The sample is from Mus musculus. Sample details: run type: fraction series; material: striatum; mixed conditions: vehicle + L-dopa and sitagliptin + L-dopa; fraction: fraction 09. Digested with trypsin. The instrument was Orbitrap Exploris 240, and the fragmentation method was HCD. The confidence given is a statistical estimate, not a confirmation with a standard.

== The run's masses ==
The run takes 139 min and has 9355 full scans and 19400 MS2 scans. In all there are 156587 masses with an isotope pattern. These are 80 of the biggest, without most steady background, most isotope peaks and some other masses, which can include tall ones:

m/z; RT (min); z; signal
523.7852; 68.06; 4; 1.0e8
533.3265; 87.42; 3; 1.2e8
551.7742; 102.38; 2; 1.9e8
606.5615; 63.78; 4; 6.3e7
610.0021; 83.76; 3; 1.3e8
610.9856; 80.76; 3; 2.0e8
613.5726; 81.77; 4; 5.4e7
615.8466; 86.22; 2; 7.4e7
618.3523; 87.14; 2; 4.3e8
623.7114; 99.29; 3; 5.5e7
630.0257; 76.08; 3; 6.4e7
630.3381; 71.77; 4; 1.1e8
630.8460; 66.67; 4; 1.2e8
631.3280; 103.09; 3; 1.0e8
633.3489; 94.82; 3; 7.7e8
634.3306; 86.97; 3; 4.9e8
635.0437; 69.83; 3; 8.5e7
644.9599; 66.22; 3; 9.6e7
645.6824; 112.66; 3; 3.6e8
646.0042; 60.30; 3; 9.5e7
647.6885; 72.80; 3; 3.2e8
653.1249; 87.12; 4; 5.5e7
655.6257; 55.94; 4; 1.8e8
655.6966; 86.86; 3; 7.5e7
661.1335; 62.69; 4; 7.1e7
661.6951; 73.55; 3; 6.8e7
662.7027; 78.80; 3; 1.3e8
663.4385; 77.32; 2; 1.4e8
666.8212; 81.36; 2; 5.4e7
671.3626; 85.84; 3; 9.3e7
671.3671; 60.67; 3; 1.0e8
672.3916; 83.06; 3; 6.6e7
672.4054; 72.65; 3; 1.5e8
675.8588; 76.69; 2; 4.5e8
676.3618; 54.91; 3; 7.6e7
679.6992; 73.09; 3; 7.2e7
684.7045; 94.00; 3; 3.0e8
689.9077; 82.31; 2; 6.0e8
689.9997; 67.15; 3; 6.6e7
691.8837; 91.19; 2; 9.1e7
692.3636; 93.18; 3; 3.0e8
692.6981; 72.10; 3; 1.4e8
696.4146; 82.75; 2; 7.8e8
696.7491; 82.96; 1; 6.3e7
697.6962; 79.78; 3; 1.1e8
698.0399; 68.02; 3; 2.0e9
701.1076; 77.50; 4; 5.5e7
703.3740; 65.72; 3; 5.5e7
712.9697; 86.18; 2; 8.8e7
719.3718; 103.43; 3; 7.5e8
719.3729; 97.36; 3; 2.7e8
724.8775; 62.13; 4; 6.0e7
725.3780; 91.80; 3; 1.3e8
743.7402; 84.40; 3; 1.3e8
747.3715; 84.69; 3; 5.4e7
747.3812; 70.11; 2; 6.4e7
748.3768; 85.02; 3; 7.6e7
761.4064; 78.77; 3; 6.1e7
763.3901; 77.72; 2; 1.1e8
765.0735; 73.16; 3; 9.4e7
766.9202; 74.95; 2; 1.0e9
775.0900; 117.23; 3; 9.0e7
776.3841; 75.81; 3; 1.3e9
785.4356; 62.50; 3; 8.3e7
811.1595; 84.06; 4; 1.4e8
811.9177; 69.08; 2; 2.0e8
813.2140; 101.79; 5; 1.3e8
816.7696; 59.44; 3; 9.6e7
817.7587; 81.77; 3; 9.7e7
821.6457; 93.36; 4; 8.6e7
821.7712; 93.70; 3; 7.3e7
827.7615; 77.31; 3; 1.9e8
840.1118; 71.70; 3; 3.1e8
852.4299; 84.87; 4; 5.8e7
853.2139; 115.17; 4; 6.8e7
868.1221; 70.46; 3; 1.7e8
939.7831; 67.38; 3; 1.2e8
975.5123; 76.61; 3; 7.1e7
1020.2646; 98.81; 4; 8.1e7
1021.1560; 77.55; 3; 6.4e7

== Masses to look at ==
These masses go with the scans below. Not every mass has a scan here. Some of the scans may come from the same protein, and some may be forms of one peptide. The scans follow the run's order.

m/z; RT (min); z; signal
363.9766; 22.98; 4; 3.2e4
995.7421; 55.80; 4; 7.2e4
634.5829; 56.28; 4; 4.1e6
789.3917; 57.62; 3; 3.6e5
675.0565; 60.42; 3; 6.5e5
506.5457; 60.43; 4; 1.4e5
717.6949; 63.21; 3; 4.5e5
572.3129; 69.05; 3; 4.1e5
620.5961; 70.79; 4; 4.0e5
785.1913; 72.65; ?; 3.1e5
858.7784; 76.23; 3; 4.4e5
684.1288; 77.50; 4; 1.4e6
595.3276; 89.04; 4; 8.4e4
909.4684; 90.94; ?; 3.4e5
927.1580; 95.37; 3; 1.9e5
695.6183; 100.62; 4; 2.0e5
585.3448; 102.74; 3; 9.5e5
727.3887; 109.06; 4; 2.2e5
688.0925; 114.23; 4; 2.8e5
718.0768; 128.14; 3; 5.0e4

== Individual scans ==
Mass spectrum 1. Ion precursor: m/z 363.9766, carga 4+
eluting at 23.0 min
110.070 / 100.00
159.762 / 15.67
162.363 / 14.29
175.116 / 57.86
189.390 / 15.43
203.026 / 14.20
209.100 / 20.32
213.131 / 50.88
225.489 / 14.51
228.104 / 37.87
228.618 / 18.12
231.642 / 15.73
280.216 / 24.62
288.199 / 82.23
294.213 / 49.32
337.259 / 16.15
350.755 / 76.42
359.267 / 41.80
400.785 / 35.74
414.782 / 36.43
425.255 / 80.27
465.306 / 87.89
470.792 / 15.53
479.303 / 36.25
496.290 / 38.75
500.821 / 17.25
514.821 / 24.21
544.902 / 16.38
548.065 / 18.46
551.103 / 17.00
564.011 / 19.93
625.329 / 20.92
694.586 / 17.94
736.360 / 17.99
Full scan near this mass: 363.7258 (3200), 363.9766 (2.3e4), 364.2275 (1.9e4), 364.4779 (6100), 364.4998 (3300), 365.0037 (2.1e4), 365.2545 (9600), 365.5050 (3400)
Peak assignments: y1 = 175.12 | y2 = 288.20 | y3 = 425.26 | y3++ = 213.13 | y4 = 496.29 | y5 = 625.33 | b1++ = 294.21 | b2++ = 350.76 | b3++ = 414.78 | b4++ = 479.30 | b5++ = 514.82 | y6-NH3 = 736.36 | b4-NH3++ = 470.79 | AH internal = 209.10 | Imm-H = 110.07
ID: (+229.16)-K(+229.16)LQEAHLR, probability 99%

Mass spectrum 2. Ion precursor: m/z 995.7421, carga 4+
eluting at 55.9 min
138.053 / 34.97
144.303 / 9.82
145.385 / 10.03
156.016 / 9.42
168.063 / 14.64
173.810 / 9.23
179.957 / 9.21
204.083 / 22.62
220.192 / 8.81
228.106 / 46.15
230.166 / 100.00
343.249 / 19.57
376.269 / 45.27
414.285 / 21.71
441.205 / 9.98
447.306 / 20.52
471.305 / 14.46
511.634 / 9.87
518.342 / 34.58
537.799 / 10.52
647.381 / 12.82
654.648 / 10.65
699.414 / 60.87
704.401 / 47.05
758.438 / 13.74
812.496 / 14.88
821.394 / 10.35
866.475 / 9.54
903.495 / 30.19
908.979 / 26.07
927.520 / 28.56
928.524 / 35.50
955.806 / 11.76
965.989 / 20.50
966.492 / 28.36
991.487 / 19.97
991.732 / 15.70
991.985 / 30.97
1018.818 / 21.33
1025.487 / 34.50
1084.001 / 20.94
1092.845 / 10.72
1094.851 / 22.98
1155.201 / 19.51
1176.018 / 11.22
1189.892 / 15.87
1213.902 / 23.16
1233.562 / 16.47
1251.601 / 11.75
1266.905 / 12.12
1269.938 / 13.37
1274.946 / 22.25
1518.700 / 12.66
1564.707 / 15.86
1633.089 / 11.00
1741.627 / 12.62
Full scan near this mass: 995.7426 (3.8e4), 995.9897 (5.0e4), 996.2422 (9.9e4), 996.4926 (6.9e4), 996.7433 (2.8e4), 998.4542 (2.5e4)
Peak assignments: y1 = 376.27 | y2 = 447.31 | y3 = 518.34 | y4 = 647.38 | y5 = 704.40 | y7 = 903.50 | y18++ = 1025.49 | b1 = 343.25 | b2 = 414.29 | b3 = 471.31 | b5 = 699.41 | b6 = 812.50 | b7 = 927.52 | b14++ = 965.99 | b27+++ = 1092.85 | y25-NH3++ = 1518.70 | p-NH3++++ = 991.49 | whole tag = 230.17 | b14++ 13C = 966.49 | p-NH3++++ 13C = 991.73 | p-NH3++++ 13C2 = 991.99
ID: (+229.16)-LAGLDIN(+0.98)K(+229.16)TEGEDDGQRSSTEQSGEAQGEAAK(+229.16), probability 90%

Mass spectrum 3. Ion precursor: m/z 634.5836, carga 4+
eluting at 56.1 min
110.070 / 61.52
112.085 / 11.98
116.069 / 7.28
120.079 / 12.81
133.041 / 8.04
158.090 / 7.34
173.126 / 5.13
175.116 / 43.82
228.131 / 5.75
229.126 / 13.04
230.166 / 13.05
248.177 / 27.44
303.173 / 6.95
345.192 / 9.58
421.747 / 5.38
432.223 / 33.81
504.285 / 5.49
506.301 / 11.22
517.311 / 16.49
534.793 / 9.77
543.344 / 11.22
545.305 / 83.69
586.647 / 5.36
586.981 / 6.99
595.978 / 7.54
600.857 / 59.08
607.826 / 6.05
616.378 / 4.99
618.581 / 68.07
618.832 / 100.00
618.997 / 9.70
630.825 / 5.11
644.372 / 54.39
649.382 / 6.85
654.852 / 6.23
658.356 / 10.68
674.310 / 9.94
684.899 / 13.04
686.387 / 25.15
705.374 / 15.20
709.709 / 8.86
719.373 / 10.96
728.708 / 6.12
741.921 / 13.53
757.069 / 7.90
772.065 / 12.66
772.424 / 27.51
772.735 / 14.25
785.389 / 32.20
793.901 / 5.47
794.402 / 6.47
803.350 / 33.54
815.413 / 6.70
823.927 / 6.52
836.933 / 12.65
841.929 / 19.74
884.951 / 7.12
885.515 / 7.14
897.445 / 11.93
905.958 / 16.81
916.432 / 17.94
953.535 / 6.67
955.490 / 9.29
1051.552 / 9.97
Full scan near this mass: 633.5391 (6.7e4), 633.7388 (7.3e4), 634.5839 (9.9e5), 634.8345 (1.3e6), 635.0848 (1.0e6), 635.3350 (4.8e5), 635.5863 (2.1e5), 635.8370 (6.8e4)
Peak assignments: y1 = 175.12 | y4 = 506.30 | b1 = 345.19 | b2 = 432.22 | b3 = 545.31 | b4 = 644.37 | b5 = 772.42 | b6 = 885.52 | b12++ = 815.41 | b13+++ = 595.98 | y1-NH3 = 158.09 | y6-CH4SO = 686.39 | b13-NH3++ = 884.95 | a3 = 517.31 | a4 = 616.38 | p-CH4SO++++ = 618.58 | Imm-R-NH3 = 112.09 | Imm-F = 120.08 | Imm-C(cam) = 133.04 | whole tag = 230.17 | p-CH4SO++++ 13C = 618.83
ID: (+229.16)-DSIVQLC(+57.02)TTRPERPM(+15.99)AFLR, probability 99%

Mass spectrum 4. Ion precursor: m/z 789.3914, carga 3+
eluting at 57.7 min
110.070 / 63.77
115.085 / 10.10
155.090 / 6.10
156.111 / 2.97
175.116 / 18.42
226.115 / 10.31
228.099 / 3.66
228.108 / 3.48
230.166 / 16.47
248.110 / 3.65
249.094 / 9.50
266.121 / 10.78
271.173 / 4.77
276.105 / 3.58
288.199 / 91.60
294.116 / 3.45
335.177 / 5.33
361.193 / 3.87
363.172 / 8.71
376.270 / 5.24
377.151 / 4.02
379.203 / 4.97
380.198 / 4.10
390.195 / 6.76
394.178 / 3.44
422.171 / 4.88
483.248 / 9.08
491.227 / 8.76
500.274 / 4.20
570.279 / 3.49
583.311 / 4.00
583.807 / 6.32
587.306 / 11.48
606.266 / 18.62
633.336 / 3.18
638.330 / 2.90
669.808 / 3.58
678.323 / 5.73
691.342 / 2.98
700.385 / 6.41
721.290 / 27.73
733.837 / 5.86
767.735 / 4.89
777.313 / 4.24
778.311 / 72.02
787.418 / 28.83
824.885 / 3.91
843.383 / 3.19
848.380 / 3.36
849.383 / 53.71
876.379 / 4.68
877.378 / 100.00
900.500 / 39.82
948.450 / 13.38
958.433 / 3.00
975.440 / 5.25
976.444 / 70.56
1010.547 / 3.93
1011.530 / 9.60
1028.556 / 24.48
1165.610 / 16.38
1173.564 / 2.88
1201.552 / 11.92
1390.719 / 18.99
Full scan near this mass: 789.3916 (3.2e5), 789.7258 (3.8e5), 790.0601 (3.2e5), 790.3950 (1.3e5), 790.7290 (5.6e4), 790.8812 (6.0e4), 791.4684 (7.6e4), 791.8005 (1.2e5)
Peak assignments: y1 = 175.12 | y2 = 288.20 | y4 = 500.27 | y5 = 587.31 | y6 = 700.39 | y7 = 787.42 | y8 = 900.50 | y9 = 1028.56 | y10 = 1165.61 | y10++ = 583.31 | y12 = 1390.72 | b1 = 390.20 | b3 = 606.27 | b4 = 721.29 | b5 = 778.31 | b6 = 877.38 | b7 = 976.44 | b9 = 1201.55 | b10++ = 669.81 | b11++ = 733.84 | y2-NH3 = 271.17 | y4-NH3 = 483.25 | y5-NH3 = 570.28 | y9-H2O = 1010.55 | y9-NH3 = 1011.53 | y11-H2O++ = 638.33 | b7-H2O = 958.43 | b13-H2O++ = 824.89 | a6 = 849.38 | a7 = 948.45 | a9 = 1173.56 | PQ internal = 226.12 | QH internal = 266.12 | PQH internal = 363.17 | HQL internal = 379.20 | QHQ internal = 394.18 | PQHQ internal = 491.23 | PQHQLS internal = 691.34 | Imm-H = 110.07 | whole tag = 230.17
ID: (+229.16)-C(+57.02)TDN(+0.98)GVVPQHQLSISPDIR, probability 99%

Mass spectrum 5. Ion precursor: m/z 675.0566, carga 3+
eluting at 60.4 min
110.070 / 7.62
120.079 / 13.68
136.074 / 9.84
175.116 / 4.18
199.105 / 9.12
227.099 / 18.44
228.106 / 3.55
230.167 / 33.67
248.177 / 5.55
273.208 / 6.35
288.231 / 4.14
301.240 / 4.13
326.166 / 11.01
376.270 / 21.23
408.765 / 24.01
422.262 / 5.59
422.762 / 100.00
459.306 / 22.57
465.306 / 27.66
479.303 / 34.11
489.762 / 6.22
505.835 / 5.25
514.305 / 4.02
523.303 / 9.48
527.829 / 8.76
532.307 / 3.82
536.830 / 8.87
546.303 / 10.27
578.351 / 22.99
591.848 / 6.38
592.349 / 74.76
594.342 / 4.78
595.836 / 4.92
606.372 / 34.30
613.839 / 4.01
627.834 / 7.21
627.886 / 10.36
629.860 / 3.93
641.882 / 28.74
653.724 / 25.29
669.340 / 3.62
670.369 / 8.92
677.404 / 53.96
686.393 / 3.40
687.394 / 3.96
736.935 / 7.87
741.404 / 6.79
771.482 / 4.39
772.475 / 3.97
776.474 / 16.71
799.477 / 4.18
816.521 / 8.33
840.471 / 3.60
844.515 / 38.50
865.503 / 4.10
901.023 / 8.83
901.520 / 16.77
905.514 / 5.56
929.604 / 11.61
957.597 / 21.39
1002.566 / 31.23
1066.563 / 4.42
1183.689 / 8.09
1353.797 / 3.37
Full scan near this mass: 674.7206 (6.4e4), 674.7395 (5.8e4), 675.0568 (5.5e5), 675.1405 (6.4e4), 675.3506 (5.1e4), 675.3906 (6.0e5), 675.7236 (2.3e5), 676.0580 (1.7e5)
Peak assignments: y1 = 376.27 | y2 = 523.30 | y3 = 670.37 | y4 = 741.40 | y5 = 840.47 | y7 = 1066.56 | b4 = 844.52 | b4++ = 422.76 | b5 = 957.60 | b5++ = 479.30 | b6++ = 527.83 | b7 = 1183.69 | b7++ = 592.35 | b8++ = 641.88 | b9 = 1353.80 | b9++ = 677.40 | y2-CH4SO = 459.31 | y3-CH4SO = 606.37 | y5-CH4SO = 776.47 | y6-CH4SO = 905.51 | y7-CH4SO = 1002.57 | a1 = 273.21 | a4 = 816.52 | a5 = 929.60 | p-CH4SO+++ = 653.72 | PE-CO internal = 199.11 | PE internal = 227.10 | PEV internal = 326.17 | Imm-F = 120.08 | whole tag = 230.17
ID: (+229.16)-AK(+229.16)GEIPEVAFM(+15.99)K(+229.16), probability 99%

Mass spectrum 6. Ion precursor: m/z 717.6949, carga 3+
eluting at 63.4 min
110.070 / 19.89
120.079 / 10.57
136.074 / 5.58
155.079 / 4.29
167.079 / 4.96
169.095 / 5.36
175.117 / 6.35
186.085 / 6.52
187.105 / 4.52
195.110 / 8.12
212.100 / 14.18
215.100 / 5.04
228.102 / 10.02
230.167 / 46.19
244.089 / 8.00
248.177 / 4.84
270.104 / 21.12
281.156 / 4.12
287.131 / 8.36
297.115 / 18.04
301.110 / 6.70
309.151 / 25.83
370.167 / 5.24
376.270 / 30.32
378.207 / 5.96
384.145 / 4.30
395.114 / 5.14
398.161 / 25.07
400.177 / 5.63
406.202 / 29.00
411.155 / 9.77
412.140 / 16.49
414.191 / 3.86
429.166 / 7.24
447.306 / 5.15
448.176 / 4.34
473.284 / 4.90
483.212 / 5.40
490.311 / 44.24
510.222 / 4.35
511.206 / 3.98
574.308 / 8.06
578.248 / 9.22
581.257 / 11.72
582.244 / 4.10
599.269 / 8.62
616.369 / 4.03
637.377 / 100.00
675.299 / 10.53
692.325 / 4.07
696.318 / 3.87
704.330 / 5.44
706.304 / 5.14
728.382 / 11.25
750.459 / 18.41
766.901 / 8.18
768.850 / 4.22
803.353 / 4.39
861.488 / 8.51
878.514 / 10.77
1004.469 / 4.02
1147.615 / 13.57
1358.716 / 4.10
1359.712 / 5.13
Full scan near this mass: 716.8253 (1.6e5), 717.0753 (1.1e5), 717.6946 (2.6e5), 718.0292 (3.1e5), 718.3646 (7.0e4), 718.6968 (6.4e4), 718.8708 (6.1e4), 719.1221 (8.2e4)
Peak assignments: y1 = 376.27 | y2 = 490.31 | y3 = 637.38 | y4 = 750.46 | y5 = 878.51 | y8 = 1147.62 | y8++ = 574.31 | y10 = 1358.72 | y11++ = 728.38 | b2 = 186.09 | b4 = 429.17 | b6 = 599.27 | b7 = 696.32 | b10 = 1004.47 | y2-NH3 = 473.28 | y5-NH3 = 861.49 | b3-NH3 = 297.12 | b4-H2O = 411.16 | b4-NH3 = 412.14 | b5-H2O = 510.22 | b5-NH3 = 511.21 | b6-H2O = 581.26 | b6-NH3 = 582.24 | PG internal = 155.08 | AP internal = 169.10 | DV-CO internal = 187.11 | PP internal = 195.11 | PN internal = 212.10 | DV internal = 215.10 | QD internal = 244.09 | PGD internal = 270.10 | GQD internal = 301.11 | PPN internal = 309.15 | NPGD internal = 384.15 | PGDQ internal = 398.16 | GQDV internal = 400.18 | PPPN internal = 406.20 | QDVA internal = 414.19 | PPNPGD internal = 578.25 | Imm-F = 120.08 | whole tag = 230.17 | y10 13C = 1359.71
ID: QGQDVAPPPNPGDQIFNK(+229.16), probability 99%

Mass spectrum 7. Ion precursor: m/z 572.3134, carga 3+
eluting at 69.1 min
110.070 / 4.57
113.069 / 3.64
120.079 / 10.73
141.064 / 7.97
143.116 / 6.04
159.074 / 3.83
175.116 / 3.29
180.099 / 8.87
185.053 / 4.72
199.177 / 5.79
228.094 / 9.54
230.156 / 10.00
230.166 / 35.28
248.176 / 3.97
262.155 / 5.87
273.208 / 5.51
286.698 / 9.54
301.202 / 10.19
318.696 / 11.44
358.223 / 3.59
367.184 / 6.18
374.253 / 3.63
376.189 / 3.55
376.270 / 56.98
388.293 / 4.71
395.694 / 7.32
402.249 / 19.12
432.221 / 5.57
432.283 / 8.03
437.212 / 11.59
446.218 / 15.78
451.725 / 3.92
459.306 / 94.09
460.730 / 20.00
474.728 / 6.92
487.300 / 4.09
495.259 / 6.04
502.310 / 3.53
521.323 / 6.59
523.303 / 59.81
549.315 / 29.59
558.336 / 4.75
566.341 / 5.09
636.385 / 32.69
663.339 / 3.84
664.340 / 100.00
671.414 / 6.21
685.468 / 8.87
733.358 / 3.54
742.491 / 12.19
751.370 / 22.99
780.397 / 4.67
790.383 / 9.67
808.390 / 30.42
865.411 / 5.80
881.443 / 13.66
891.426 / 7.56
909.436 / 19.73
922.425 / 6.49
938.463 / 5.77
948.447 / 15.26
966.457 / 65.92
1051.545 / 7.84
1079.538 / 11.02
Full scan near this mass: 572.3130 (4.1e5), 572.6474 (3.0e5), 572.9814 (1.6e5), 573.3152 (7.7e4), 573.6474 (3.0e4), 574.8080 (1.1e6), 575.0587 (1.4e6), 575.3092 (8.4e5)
Peak assignments: y1 = 376.27 | y2 = 523.30 | y2++ = 262.16 | y3 = 636.39 | y3++ = 318.70 | b1 = 301.20 | b2 = 402.25 | b3 = 549.32 | b4 = 664.34 | b5 = 751.37 | b6 = 808.39 | b7 = 909.44 | b8 = 966.46 | b9 = 1079.54 | y2-CH4SO = 459.31 | y2-CH4SO++ = 230.16 | y3-CH4SO++ = 286.70 | y4-CH4SO = 685.47 | y5-CH4SO = 742.49 | b5-H2O = 733.36 | b6-H2O = 790.38 | b7-H2O = 891.43 | b8-H2O = 948.45 | a1 = 273.21 | a2 = 374.25 | a3 = 521.32 | a6 = 780.40 | a7 = 881.44 | a8 = 938.46 | a9 = 1051.55 | GT-H2O internal = 141.06 | GT internal = 159.07 | Imm-F = 120.08 | whole tag = 230.17
ID: (+229.16)-ATFDSGTGLLM(+15.99)K(+229.16), probability 99%

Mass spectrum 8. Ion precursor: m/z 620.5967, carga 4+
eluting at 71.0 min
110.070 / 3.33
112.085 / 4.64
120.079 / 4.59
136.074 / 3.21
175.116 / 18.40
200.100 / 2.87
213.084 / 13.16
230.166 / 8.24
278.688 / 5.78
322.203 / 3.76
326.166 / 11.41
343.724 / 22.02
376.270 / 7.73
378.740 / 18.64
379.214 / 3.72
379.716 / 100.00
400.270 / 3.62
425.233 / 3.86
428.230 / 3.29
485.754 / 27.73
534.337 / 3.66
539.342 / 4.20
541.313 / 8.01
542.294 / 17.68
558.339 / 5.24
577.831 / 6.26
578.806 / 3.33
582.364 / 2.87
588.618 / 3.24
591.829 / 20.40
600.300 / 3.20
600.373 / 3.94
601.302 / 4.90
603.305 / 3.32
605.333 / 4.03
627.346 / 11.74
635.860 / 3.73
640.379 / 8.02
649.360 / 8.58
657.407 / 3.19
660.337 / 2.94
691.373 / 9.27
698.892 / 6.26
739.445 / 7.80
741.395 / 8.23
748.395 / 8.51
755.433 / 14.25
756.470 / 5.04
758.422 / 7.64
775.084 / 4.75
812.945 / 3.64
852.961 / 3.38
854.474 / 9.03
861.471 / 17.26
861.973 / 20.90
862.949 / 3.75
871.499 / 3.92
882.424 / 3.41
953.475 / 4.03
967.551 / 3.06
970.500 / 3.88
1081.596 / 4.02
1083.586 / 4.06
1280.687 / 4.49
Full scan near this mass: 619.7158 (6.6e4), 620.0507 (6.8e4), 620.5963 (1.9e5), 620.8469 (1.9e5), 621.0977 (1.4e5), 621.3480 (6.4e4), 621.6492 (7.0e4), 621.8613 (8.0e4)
Peak assignments: y1 = 175.12 | y4 = 558.34 | y5 = 657.41 | y6 = 756.47 | y6++ = 378.74 | y7 = 871.50 | y11++ = 649.36 | y12++ = 698.89 | y13++ = 755.43 | y14++ = 812.95 | y15++ = 861.47 | b2 = 400.27 | b3++ = 278.69 | b4++ = 322.20 | b5 = 758.42 | b5++ = 379.72 | b7 = 970.50 | b7++ = 485.75 | b8 = 1083.59 | b8++ = 542.29 | b9++ = 591.83 | b10++ = 627.35 | b11++ = 691.37 | b12++ = 748.40 | y3-NH3 = 428.23 | y4-NH3 = 541.31 | y5-NH3 = 640.38 | y6-NH3 = 739.45 | y7-NH3 = 854.47 | y8-NH3 = 967.55 | y9-NH3 = 1081.60 | y10-NH3++ = 605.33 | y11-NH3 = 1280.69 | y15-NH3++ = 852.96 | b3-NH3 = 539.34 | b5-NH3 = 741.40 | b7-NH3 = 953.48 | AQ internal = 200.10 | DP internal = 213.08 | PDL internal = 326.17 | PDLV internal = 425.23 | Imm-R-NH3 = 112.09 | whole tag = 230.17 | y15++ 13C = 861.97
ID: (+229.16)-GLRSDPDLVAQNIDVVLNRR, probability 99%

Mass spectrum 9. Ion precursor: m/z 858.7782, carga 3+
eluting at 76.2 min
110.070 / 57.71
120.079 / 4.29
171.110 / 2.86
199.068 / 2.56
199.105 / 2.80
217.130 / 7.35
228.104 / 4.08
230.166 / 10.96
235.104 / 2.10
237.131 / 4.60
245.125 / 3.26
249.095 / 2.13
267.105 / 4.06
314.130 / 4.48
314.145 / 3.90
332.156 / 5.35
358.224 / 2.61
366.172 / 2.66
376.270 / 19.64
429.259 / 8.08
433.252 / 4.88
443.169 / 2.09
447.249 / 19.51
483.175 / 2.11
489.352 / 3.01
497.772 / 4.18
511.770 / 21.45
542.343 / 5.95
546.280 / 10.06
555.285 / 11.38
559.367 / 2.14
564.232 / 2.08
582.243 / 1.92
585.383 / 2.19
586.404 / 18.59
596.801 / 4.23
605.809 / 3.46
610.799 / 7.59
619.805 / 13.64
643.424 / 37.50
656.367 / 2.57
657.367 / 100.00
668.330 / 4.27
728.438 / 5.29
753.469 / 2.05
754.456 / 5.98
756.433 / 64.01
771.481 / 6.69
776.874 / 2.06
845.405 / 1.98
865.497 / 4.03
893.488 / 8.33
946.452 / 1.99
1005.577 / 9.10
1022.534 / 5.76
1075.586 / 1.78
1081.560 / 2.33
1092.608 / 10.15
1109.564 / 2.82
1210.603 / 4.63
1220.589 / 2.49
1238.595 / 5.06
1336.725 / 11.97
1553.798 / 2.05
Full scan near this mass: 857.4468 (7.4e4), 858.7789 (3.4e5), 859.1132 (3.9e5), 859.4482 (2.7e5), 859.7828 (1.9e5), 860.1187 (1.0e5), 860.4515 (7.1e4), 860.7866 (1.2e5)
Peak assignments: y1 = 376.27 | y2 = 489.35 | y3 = 586.40 | y4 = 643.42 | y5 = 771.48 | y7 = 1005.58 | y8 = 1092.61 | y10 = 1336.73 | b2 = 358.22 | b3 = 429.26 | b4 = 542.34 | b5 = 657.37 | b6 = 756.43 | b7 = 893.49 | b7++ = 447.25 | b8 = 1022.53 | b8++ = 511.77 | b9 = 1109.56 | b9++ = 555.29 | b10 = 1238.60 | b10++ = 619.81 | b11++ = 668.33 | y5-NH3 = 754.46 | y8-NH3 = 1075.59 | b9-H2O++ = 546.28 | b10-H2O = 1220.59 | b10-H2O++ = 610.80 | a6 = 728.44 | a7 = 865.50 | a9 = 1081.56 | a10 = 1210.60 | PF-CO internal = 217.13 | FS internal = 235.10 | VH internal = 237.13 | PF internal = 245.13 | HE-H2O internal = 249.10 | HE internal = 267.11 | SEP internal = 314.13 | PFS-H2O internal = 314.15 | PFS internal = 332.16 | VHE internal = 366.17 | ESEP internal = 443.17 | HESE internal = 483.18 | Imm-H = 110.07 | Imm-F = 120.08 | whole tag = 230.17
ID: (+229.16)-GAALDVHESEPFSFSQGPLK(+229.16), probability 99%

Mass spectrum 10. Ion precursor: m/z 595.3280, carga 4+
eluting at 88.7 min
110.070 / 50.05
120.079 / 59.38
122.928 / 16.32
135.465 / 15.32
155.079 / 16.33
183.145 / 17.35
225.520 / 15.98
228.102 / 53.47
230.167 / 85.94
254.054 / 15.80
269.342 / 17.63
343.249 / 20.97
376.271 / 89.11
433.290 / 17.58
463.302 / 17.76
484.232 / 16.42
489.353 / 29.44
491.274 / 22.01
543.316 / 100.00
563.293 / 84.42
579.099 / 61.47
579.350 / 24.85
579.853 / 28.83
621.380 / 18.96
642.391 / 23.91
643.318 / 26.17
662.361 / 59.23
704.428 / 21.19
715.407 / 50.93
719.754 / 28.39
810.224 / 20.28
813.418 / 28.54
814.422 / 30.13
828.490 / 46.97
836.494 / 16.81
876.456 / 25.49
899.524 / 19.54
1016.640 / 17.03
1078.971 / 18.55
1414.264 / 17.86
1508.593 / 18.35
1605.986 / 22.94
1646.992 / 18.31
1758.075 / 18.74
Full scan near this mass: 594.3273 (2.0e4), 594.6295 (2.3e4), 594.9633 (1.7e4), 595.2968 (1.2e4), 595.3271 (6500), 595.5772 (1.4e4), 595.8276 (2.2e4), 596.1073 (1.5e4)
Peak assignments: none
ID: no peptide assigned

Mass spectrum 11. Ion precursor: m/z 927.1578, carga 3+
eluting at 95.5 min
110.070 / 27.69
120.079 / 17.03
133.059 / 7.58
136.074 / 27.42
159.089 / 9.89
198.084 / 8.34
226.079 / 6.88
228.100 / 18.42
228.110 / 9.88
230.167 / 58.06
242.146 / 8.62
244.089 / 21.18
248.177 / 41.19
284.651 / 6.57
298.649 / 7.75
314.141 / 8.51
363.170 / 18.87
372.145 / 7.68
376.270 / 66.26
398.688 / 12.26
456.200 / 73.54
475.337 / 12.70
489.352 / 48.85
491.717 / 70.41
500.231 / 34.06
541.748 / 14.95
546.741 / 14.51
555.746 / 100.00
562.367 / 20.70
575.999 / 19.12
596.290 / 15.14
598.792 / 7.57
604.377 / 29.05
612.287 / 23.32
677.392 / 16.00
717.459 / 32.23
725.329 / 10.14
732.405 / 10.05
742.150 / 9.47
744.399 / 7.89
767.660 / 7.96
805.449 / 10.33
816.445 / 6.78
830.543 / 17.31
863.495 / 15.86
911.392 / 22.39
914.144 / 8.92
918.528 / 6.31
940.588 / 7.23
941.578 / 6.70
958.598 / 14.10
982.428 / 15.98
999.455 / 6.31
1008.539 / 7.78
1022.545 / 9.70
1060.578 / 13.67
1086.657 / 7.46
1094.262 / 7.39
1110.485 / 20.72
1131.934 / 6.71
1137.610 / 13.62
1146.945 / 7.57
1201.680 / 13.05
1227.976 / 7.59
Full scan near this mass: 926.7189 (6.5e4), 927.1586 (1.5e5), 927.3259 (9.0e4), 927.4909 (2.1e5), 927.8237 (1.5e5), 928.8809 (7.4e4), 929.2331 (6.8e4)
Peak assignments: y1 = 376.27 | y2 = 489.35 | y3 = 604.38 | y4 = 717.46 | y5 = 830.54 | y6 = 958.60 | y7 = 1086.66 | y8 = 1201.68 | b4 = 596.29 | b4++ = 298.65 | b5 = 725.33 | b5++ = 363.17 | b6++ = 398.69 | b7 = 911.39 | b7++ = 456.20 | b8 = 982.43 | b8++ = 491.72 | b9 = 1110.49 | b9++ = 555.75 | b10++ = 612.29 | y6-H2O = 940.59 | y6-NH3 = 941.58 | b9-H2O++ = 546.74 | QI internal = 242.15 | N(+0.98)Q internal = 244.09 | N(+0.98)QQ internal = 372.15 | Imm-H = 110.07 | whole tag = 230.17
ID: (+229.16)-N(+0.98)GGHEADAQILELN(+0.98)QQLLDLK(+229.16), probability 85% or (+229.16)-N(+0.98)GGHEADAQILELNQQLLDLK(+229.16) at M+1, probability 5%

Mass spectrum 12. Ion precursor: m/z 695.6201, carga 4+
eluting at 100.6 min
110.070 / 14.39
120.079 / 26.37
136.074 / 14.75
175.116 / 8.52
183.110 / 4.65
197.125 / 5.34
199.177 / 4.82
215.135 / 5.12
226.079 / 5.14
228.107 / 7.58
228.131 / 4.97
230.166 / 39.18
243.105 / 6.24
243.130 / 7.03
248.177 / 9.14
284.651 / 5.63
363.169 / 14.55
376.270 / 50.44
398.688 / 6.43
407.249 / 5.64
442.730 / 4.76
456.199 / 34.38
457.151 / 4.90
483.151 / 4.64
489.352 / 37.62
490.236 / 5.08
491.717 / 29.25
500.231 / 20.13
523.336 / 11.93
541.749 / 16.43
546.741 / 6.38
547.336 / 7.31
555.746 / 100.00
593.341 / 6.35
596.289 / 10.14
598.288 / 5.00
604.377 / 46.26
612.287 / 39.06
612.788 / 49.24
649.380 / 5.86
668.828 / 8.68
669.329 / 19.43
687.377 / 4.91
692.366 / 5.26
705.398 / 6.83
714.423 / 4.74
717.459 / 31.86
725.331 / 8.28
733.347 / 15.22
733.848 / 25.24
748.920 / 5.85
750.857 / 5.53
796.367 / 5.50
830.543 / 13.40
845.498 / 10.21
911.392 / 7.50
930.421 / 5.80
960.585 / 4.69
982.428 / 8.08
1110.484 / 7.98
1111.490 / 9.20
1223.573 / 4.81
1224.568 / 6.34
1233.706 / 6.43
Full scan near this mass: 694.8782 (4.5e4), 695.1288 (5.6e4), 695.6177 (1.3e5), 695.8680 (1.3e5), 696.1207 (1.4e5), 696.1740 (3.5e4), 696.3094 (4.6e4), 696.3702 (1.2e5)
Peak assignments: y1 = 376.27 | y2 = 489.35 | y3 = 604.38 | y4 = 717.46 | y5 = 830.54 | b4 = 596.29 | b5 = 725.33 | b5++ = 363.17 | b6 = 796.37 | b6++ = 398.69 | b7 = 911.39 | b7++ = 456.20 | b8 = 982.43 | b8++ = 491.72 | b9 = 1110.48 | b9++ = 555.75 | b10 = 1223.57 | b10++ = 612.29 | b11++ = 668.83 | b12++ = 733.35 | b9-H2O++ = 546.74 | LE-CO internal = 215.14 | LE internal = 243.13 | Imm-H = 110.07 | whole tag = 230.17 | b10++ 13C = 612.79 | b12++ 13C = 733.85 | b9 13C = 1111.49 | b10 13C = 1224.57
ID: (+229.16)-N(+0.98)GGHEADAQILELN(+0.98)QQLLDLK(+229.16), probability 40% or (+229.16)-N(+0.98)GGHEADAQILELNQQLLDLK(+229.16) at M+1, probability 40% or (+229.16)-N(+0.98)GGHEADAQILELNQ(+0.98)QLLDLK(+229.16), probability 5% or (+229.16)-N(+0.98)GGHEADAQILELNQQ(+0.98)LLDLK(+229.16), probability 5%

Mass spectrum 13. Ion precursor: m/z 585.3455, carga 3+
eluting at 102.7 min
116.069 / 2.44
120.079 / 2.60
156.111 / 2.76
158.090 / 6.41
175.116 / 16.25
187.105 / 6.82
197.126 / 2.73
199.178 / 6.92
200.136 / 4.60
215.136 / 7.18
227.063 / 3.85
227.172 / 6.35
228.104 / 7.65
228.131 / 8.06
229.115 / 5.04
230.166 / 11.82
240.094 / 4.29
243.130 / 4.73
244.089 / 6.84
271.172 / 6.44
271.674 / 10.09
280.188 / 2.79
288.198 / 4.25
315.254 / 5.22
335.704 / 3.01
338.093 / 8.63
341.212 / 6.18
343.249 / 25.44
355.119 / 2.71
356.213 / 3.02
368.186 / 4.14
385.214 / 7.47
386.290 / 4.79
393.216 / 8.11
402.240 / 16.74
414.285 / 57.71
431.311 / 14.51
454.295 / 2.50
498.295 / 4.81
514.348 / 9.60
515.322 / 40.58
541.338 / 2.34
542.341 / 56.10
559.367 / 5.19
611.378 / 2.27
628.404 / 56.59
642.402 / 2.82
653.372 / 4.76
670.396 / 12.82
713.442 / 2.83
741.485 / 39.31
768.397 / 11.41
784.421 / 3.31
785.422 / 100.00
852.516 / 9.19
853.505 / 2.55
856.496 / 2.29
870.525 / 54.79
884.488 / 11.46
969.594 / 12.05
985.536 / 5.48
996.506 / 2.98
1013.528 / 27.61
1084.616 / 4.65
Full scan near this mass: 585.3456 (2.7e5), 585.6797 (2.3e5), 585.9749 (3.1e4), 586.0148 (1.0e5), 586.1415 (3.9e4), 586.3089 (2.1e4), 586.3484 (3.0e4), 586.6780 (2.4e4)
Peak assignments: y1 = 175.12 | y2 = 288.20 | y3 = 402.24 | y4 = 515.32 | y5 = 628.40 | y6 = 741.49 | y7 = 870.53 | y8 = 969.59 | y9 = 1084.62 | b1 = 343.25 | b2 = 414.29 | b3 = 542.34 | b4 = 670.40 | b5 = 785.42 | b6 = 884.49 | b7 = 1013.53 | y1-NH3 = 158.09 | y2-NH3 = 271.17 | y3-NH3 = 385.21 | y4-NH3 = 498.30 | y5-NH3 = 611.38 | y7-H2O = 852.52 | y7-NH3 = 853.51 | b4-NH3 = 653.37 | b5-NH3 = 768.40 | b7-NH3 = 996.51 | a1 = 315.25 | a2 = 386.29 | a3 = 514.35 | a4 = 642.40 | a6 = 856.50 | a7 = 985.54 | IL-CO internal = 199.18 | LN-CO internal = 200.14 | EI-CO internal = 215.14 | IL internal = 227.17 | LN internal = 228.13 | VE internal = 229.12 | EI internal = 243.13 | QD internal = 244.09 | LLN internal = 341.21 | EIL internal = 356.21 | ILLN internal = 454.30 | whole tag = 230.17
ID: (+229.16)-LAQQDVEILLNLR, probability 99%

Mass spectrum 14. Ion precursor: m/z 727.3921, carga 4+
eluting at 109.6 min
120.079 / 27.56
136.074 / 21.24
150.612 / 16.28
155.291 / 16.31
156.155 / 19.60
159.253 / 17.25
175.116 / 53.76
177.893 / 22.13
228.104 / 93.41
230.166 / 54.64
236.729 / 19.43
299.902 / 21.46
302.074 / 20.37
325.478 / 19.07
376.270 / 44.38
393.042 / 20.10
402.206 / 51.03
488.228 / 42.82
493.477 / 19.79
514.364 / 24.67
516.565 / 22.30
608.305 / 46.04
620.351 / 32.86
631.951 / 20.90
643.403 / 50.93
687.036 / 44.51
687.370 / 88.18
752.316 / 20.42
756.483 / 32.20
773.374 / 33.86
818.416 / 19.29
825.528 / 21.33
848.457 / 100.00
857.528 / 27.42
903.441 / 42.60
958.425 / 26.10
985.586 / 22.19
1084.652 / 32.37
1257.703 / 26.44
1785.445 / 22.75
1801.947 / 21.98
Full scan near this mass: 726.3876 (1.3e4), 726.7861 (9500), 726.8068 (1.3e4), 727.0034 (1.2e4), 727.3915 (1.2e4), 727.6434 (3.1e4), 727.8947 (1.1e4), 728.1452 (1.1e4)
Peak assignments: y1 = 175.12 | y4 = 514.36 | y5 = 643.40 | y6 = 756.48 | y7 = 857.53 | y8 = 985.59 | y9 = 1084.65 | y17+++ = 687.04 | b3 = 620.35 | b5 = 848.46 | b13+++ = 608.31 | b13-NH3++ = 903.44 | Imm-F = 120.08 | Imm-Y = 136.07 | whole tag = 230.17 | y17+++ 13C = 687.37
ID: (+229.16)-VQYIDLRDRFDGDVQTLELLLR, probability 90%

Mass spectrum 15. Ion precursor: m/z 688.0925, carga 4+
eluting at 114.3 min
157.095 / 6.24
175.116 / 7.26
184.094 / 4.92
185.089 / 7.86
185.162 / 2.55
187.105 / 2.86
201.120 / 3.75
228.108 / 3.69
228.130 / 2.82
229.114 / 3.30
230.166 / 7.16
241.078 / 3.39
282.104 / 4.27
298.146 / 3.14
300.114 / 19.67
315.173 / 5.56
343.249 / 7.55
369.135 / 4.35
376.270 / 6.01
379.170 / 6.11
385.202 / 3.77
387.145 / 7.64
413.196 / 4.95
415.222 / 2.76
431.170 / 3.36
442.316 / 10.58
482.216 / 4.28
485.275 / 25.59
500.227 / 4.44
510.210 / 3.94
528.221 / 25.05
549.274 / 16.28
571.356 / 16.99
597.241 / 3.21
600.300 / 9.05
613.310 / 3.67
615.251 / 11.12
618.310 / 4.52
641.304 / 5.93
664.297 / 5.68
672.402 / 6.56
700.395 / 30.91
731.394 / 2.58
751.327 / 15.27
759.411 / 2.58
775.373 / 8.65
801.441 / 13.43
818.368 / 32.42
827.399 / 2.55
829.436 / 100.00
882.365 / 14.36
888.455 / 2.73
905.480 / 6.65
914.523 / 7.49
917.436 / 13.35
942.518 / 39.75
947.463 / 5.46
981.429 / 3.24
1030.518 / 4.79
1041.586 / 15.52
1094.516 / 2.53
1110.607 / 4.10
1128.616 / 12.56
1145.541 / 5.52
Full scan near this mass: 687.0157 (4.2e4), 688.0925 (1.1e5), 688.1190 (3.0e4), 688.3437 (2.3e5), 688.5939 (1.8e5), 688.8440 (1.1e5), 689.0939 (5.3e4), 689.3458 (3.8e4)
Peak assignments: y1 = 175.12 | y3 = 379.17 | y5 = 549.27 | y6 = 664.30 | y7 = 751.33 | y8 = 882.37 | y9 = 981.43 | y10 = 1094.52 | b1 = 343.25 | b2 = 442.32 | b3 = 571.36 | b4 = 700.40 | b5 = 829.44 | b6 = 942.52 | b7 = 1041.59 | b8 = 1128.62 | y3-CH4SO = 315.17 | y5-CH4SO = 485.28 | y6-CH4SO = 600.30 | y8-CH4SO = 818.37 | y9-CH4SO = 917.44 | y9-H2O++ = 482.22 | y10-CH4SO = 1030.52 | y11-CH4SO = 1145.54 | b8-H2O = 1110.61 | a4 = 672.40 | a5 = 801.44 | a6 = 914.52 | SP-CO internal = 157.10 | SP internal = 185.09 | VS internal = 187.11 | VE-CO internal = 201.12 | GLG internal = 228.13 | VE internal = 229.11 | PSD-H2O internal = 282.10 | PSD internal = 300.11 | SPSD internal = 387.15 | PSDL internal = 413.20 | SDLD internal = 431.17 | PSDLD internal = 528.22 | PSDLDL internal = 641.30 | whole tag = 230.17
ID: (+229.16)-LVEEEIVSPSDLDLVMSDGLGM(+15.99)R, probability 99%

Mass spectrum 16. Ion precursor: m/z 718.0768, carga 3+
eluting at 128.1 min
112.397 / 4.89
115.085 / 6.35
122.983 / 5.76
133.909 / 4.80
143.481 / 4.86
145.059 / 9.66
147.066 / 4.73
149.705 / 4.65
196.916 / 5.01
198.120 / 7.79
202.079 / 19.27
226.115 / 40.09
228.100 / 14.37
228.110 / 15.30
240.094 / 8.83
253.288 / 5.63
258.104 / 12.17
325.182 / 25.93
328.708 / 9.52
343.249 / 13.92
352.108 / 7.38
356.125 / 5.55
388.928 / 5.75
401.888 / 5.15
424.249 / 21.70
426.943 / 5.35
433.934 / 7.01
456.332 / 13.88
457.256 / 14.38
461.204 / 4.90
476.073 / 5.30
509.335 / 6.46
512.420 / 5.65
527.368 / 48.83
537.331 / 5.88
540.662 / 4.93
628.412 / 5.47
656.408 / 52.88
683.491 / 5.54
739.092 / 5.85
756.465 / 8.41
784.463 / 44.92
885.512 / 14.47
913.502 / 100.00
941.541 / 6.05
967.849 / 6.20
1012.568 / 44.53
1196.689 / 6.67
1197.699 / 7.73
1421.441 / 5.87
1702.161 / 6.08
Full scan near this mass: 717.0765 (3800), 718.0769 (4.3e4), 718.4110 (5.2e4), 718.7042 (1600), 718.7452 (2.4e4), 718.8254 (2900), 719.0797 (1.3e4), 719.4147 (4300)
Peak assignments: b1 = 343.25 | b2 = 456.33 | b3 = 527.37 | b4 = 656.41 | b5 = 784.46 | b6 = 913.50 | b7 = 1012.57 | b9 = 1196.69 | y2-H2O = 145.06 | y3-H2O = 202.08 | a4 = 628.41 | a5 = 756.47 | a6 = 885.51 | PQ-CO internal = 198.12 | PQ internal = 226.12 | EQ-H2O internal = 240.09 | EQ internal = 258.10 | PQV internal = 325.18 | PQVV internal = 424.25 | PQVVL internal = 537.33 | b9 13C = 1197.70
ID: (+229.16)-LLAEQEVLAPQVVLSLGGS, probability 90%

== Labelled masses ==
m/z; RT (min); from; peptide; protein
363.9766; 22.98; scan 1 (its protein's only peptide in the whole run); (+229.16)-K(+229.16)LQEAHLR; Slc6a7 (rests on one peptide)
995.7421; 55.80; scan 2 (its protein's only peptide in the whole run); (+229.16)-LAGLDIN(+0.98)K(+229.16)TEGEDDGQRSSTEQSGEAQGEAAK(+229.16); Pkia (rests on one peptide)
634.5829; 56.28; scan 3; (+229.16)-DSIVQLC(+57.02)TTRPERPM(+15.99)AFLR; Prkar1a
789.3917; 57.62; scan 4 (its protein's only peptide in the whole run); (+229.16)-C(+57.02)TDN(+0.98)GVVPQHQLSISPDIR; Adcy9 (rests on one peptide)
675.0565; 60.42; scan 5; (+229.16)-AK(+229.16)GEIPEVAFM(+15.99)K(+229.16); Nxf1
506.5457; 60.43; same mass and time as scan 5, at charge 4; (+229.16)-AK(+229.16)GEIPEVAFM(+15.99)K(+229.16); Nxf1
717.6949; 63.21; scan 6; QGQDVAPPPNPGDQIFNK(+229.16); Mapre3
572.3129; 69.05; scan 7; (+229.16)-ATFDSGTGLLM(+15.99)K(+229.16); Man2b1
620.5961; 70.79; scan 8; (+229.16)-GLRSDPDLVAQNIDVVLNRR; Nxf1
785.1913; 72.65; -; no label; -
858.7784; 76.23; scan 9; (+229.16)-GAALDVHESEPFSFSQGPLK(+229.16); Ctbp1
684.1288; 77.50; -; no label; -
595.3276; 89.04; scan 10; no label; -
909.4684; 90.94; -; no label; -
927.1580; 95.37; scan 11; (+229.16)-N(+0.98)GGHEADAQILELN(+0.98)QQLLDLK(+229.16); Mapre3
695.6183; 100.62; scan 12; (+229.16)-N(+0.98)GGHEADAQILELN(+0.98)QQLLDLK(+229.16) (modification uncertain); Mapre3
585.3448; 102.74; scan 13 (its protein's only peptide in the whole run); (+229.16)-LAQQDVEILLNLR; Rint1 (rests on one peptide)
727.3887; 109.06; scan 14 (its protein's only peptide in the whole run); (+229.16)-VQYIDLRDRFDGDVQTLELLLR; Adck5 (rests on one peptide)
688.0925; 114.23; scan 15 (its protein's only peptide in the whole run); (+229.16)-LVEEEIVSPSDLDLVMSDGLGM(+15.99)R; Cryl1 (rests on one peptide)
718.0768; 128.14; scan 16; (+229.16)-LLAEQEVLAPQVVLSLGGS; Man2b1

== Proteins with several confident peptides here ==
- Scans 5 and 8: 2 peptides of Nuclear RNA export factor 1 (Nxf1, Q99JX7). These scans cover residues 230-249 and 607-618 of its 618 residues.
- Scans 6, 11 and 12: 2 peptides of Microtubule-associated protein RP/EB family member 3 (Mapre3, Q6PER3). These scans cover residues 131-148 and 193-213 of its 281 residues.
- Scans 7 and 16: 2 peptides of Lysosomal alpha-mannosidase (Man2b1, O09159). These scans cover residues 615-626 and 859-877 of its 1013 residues.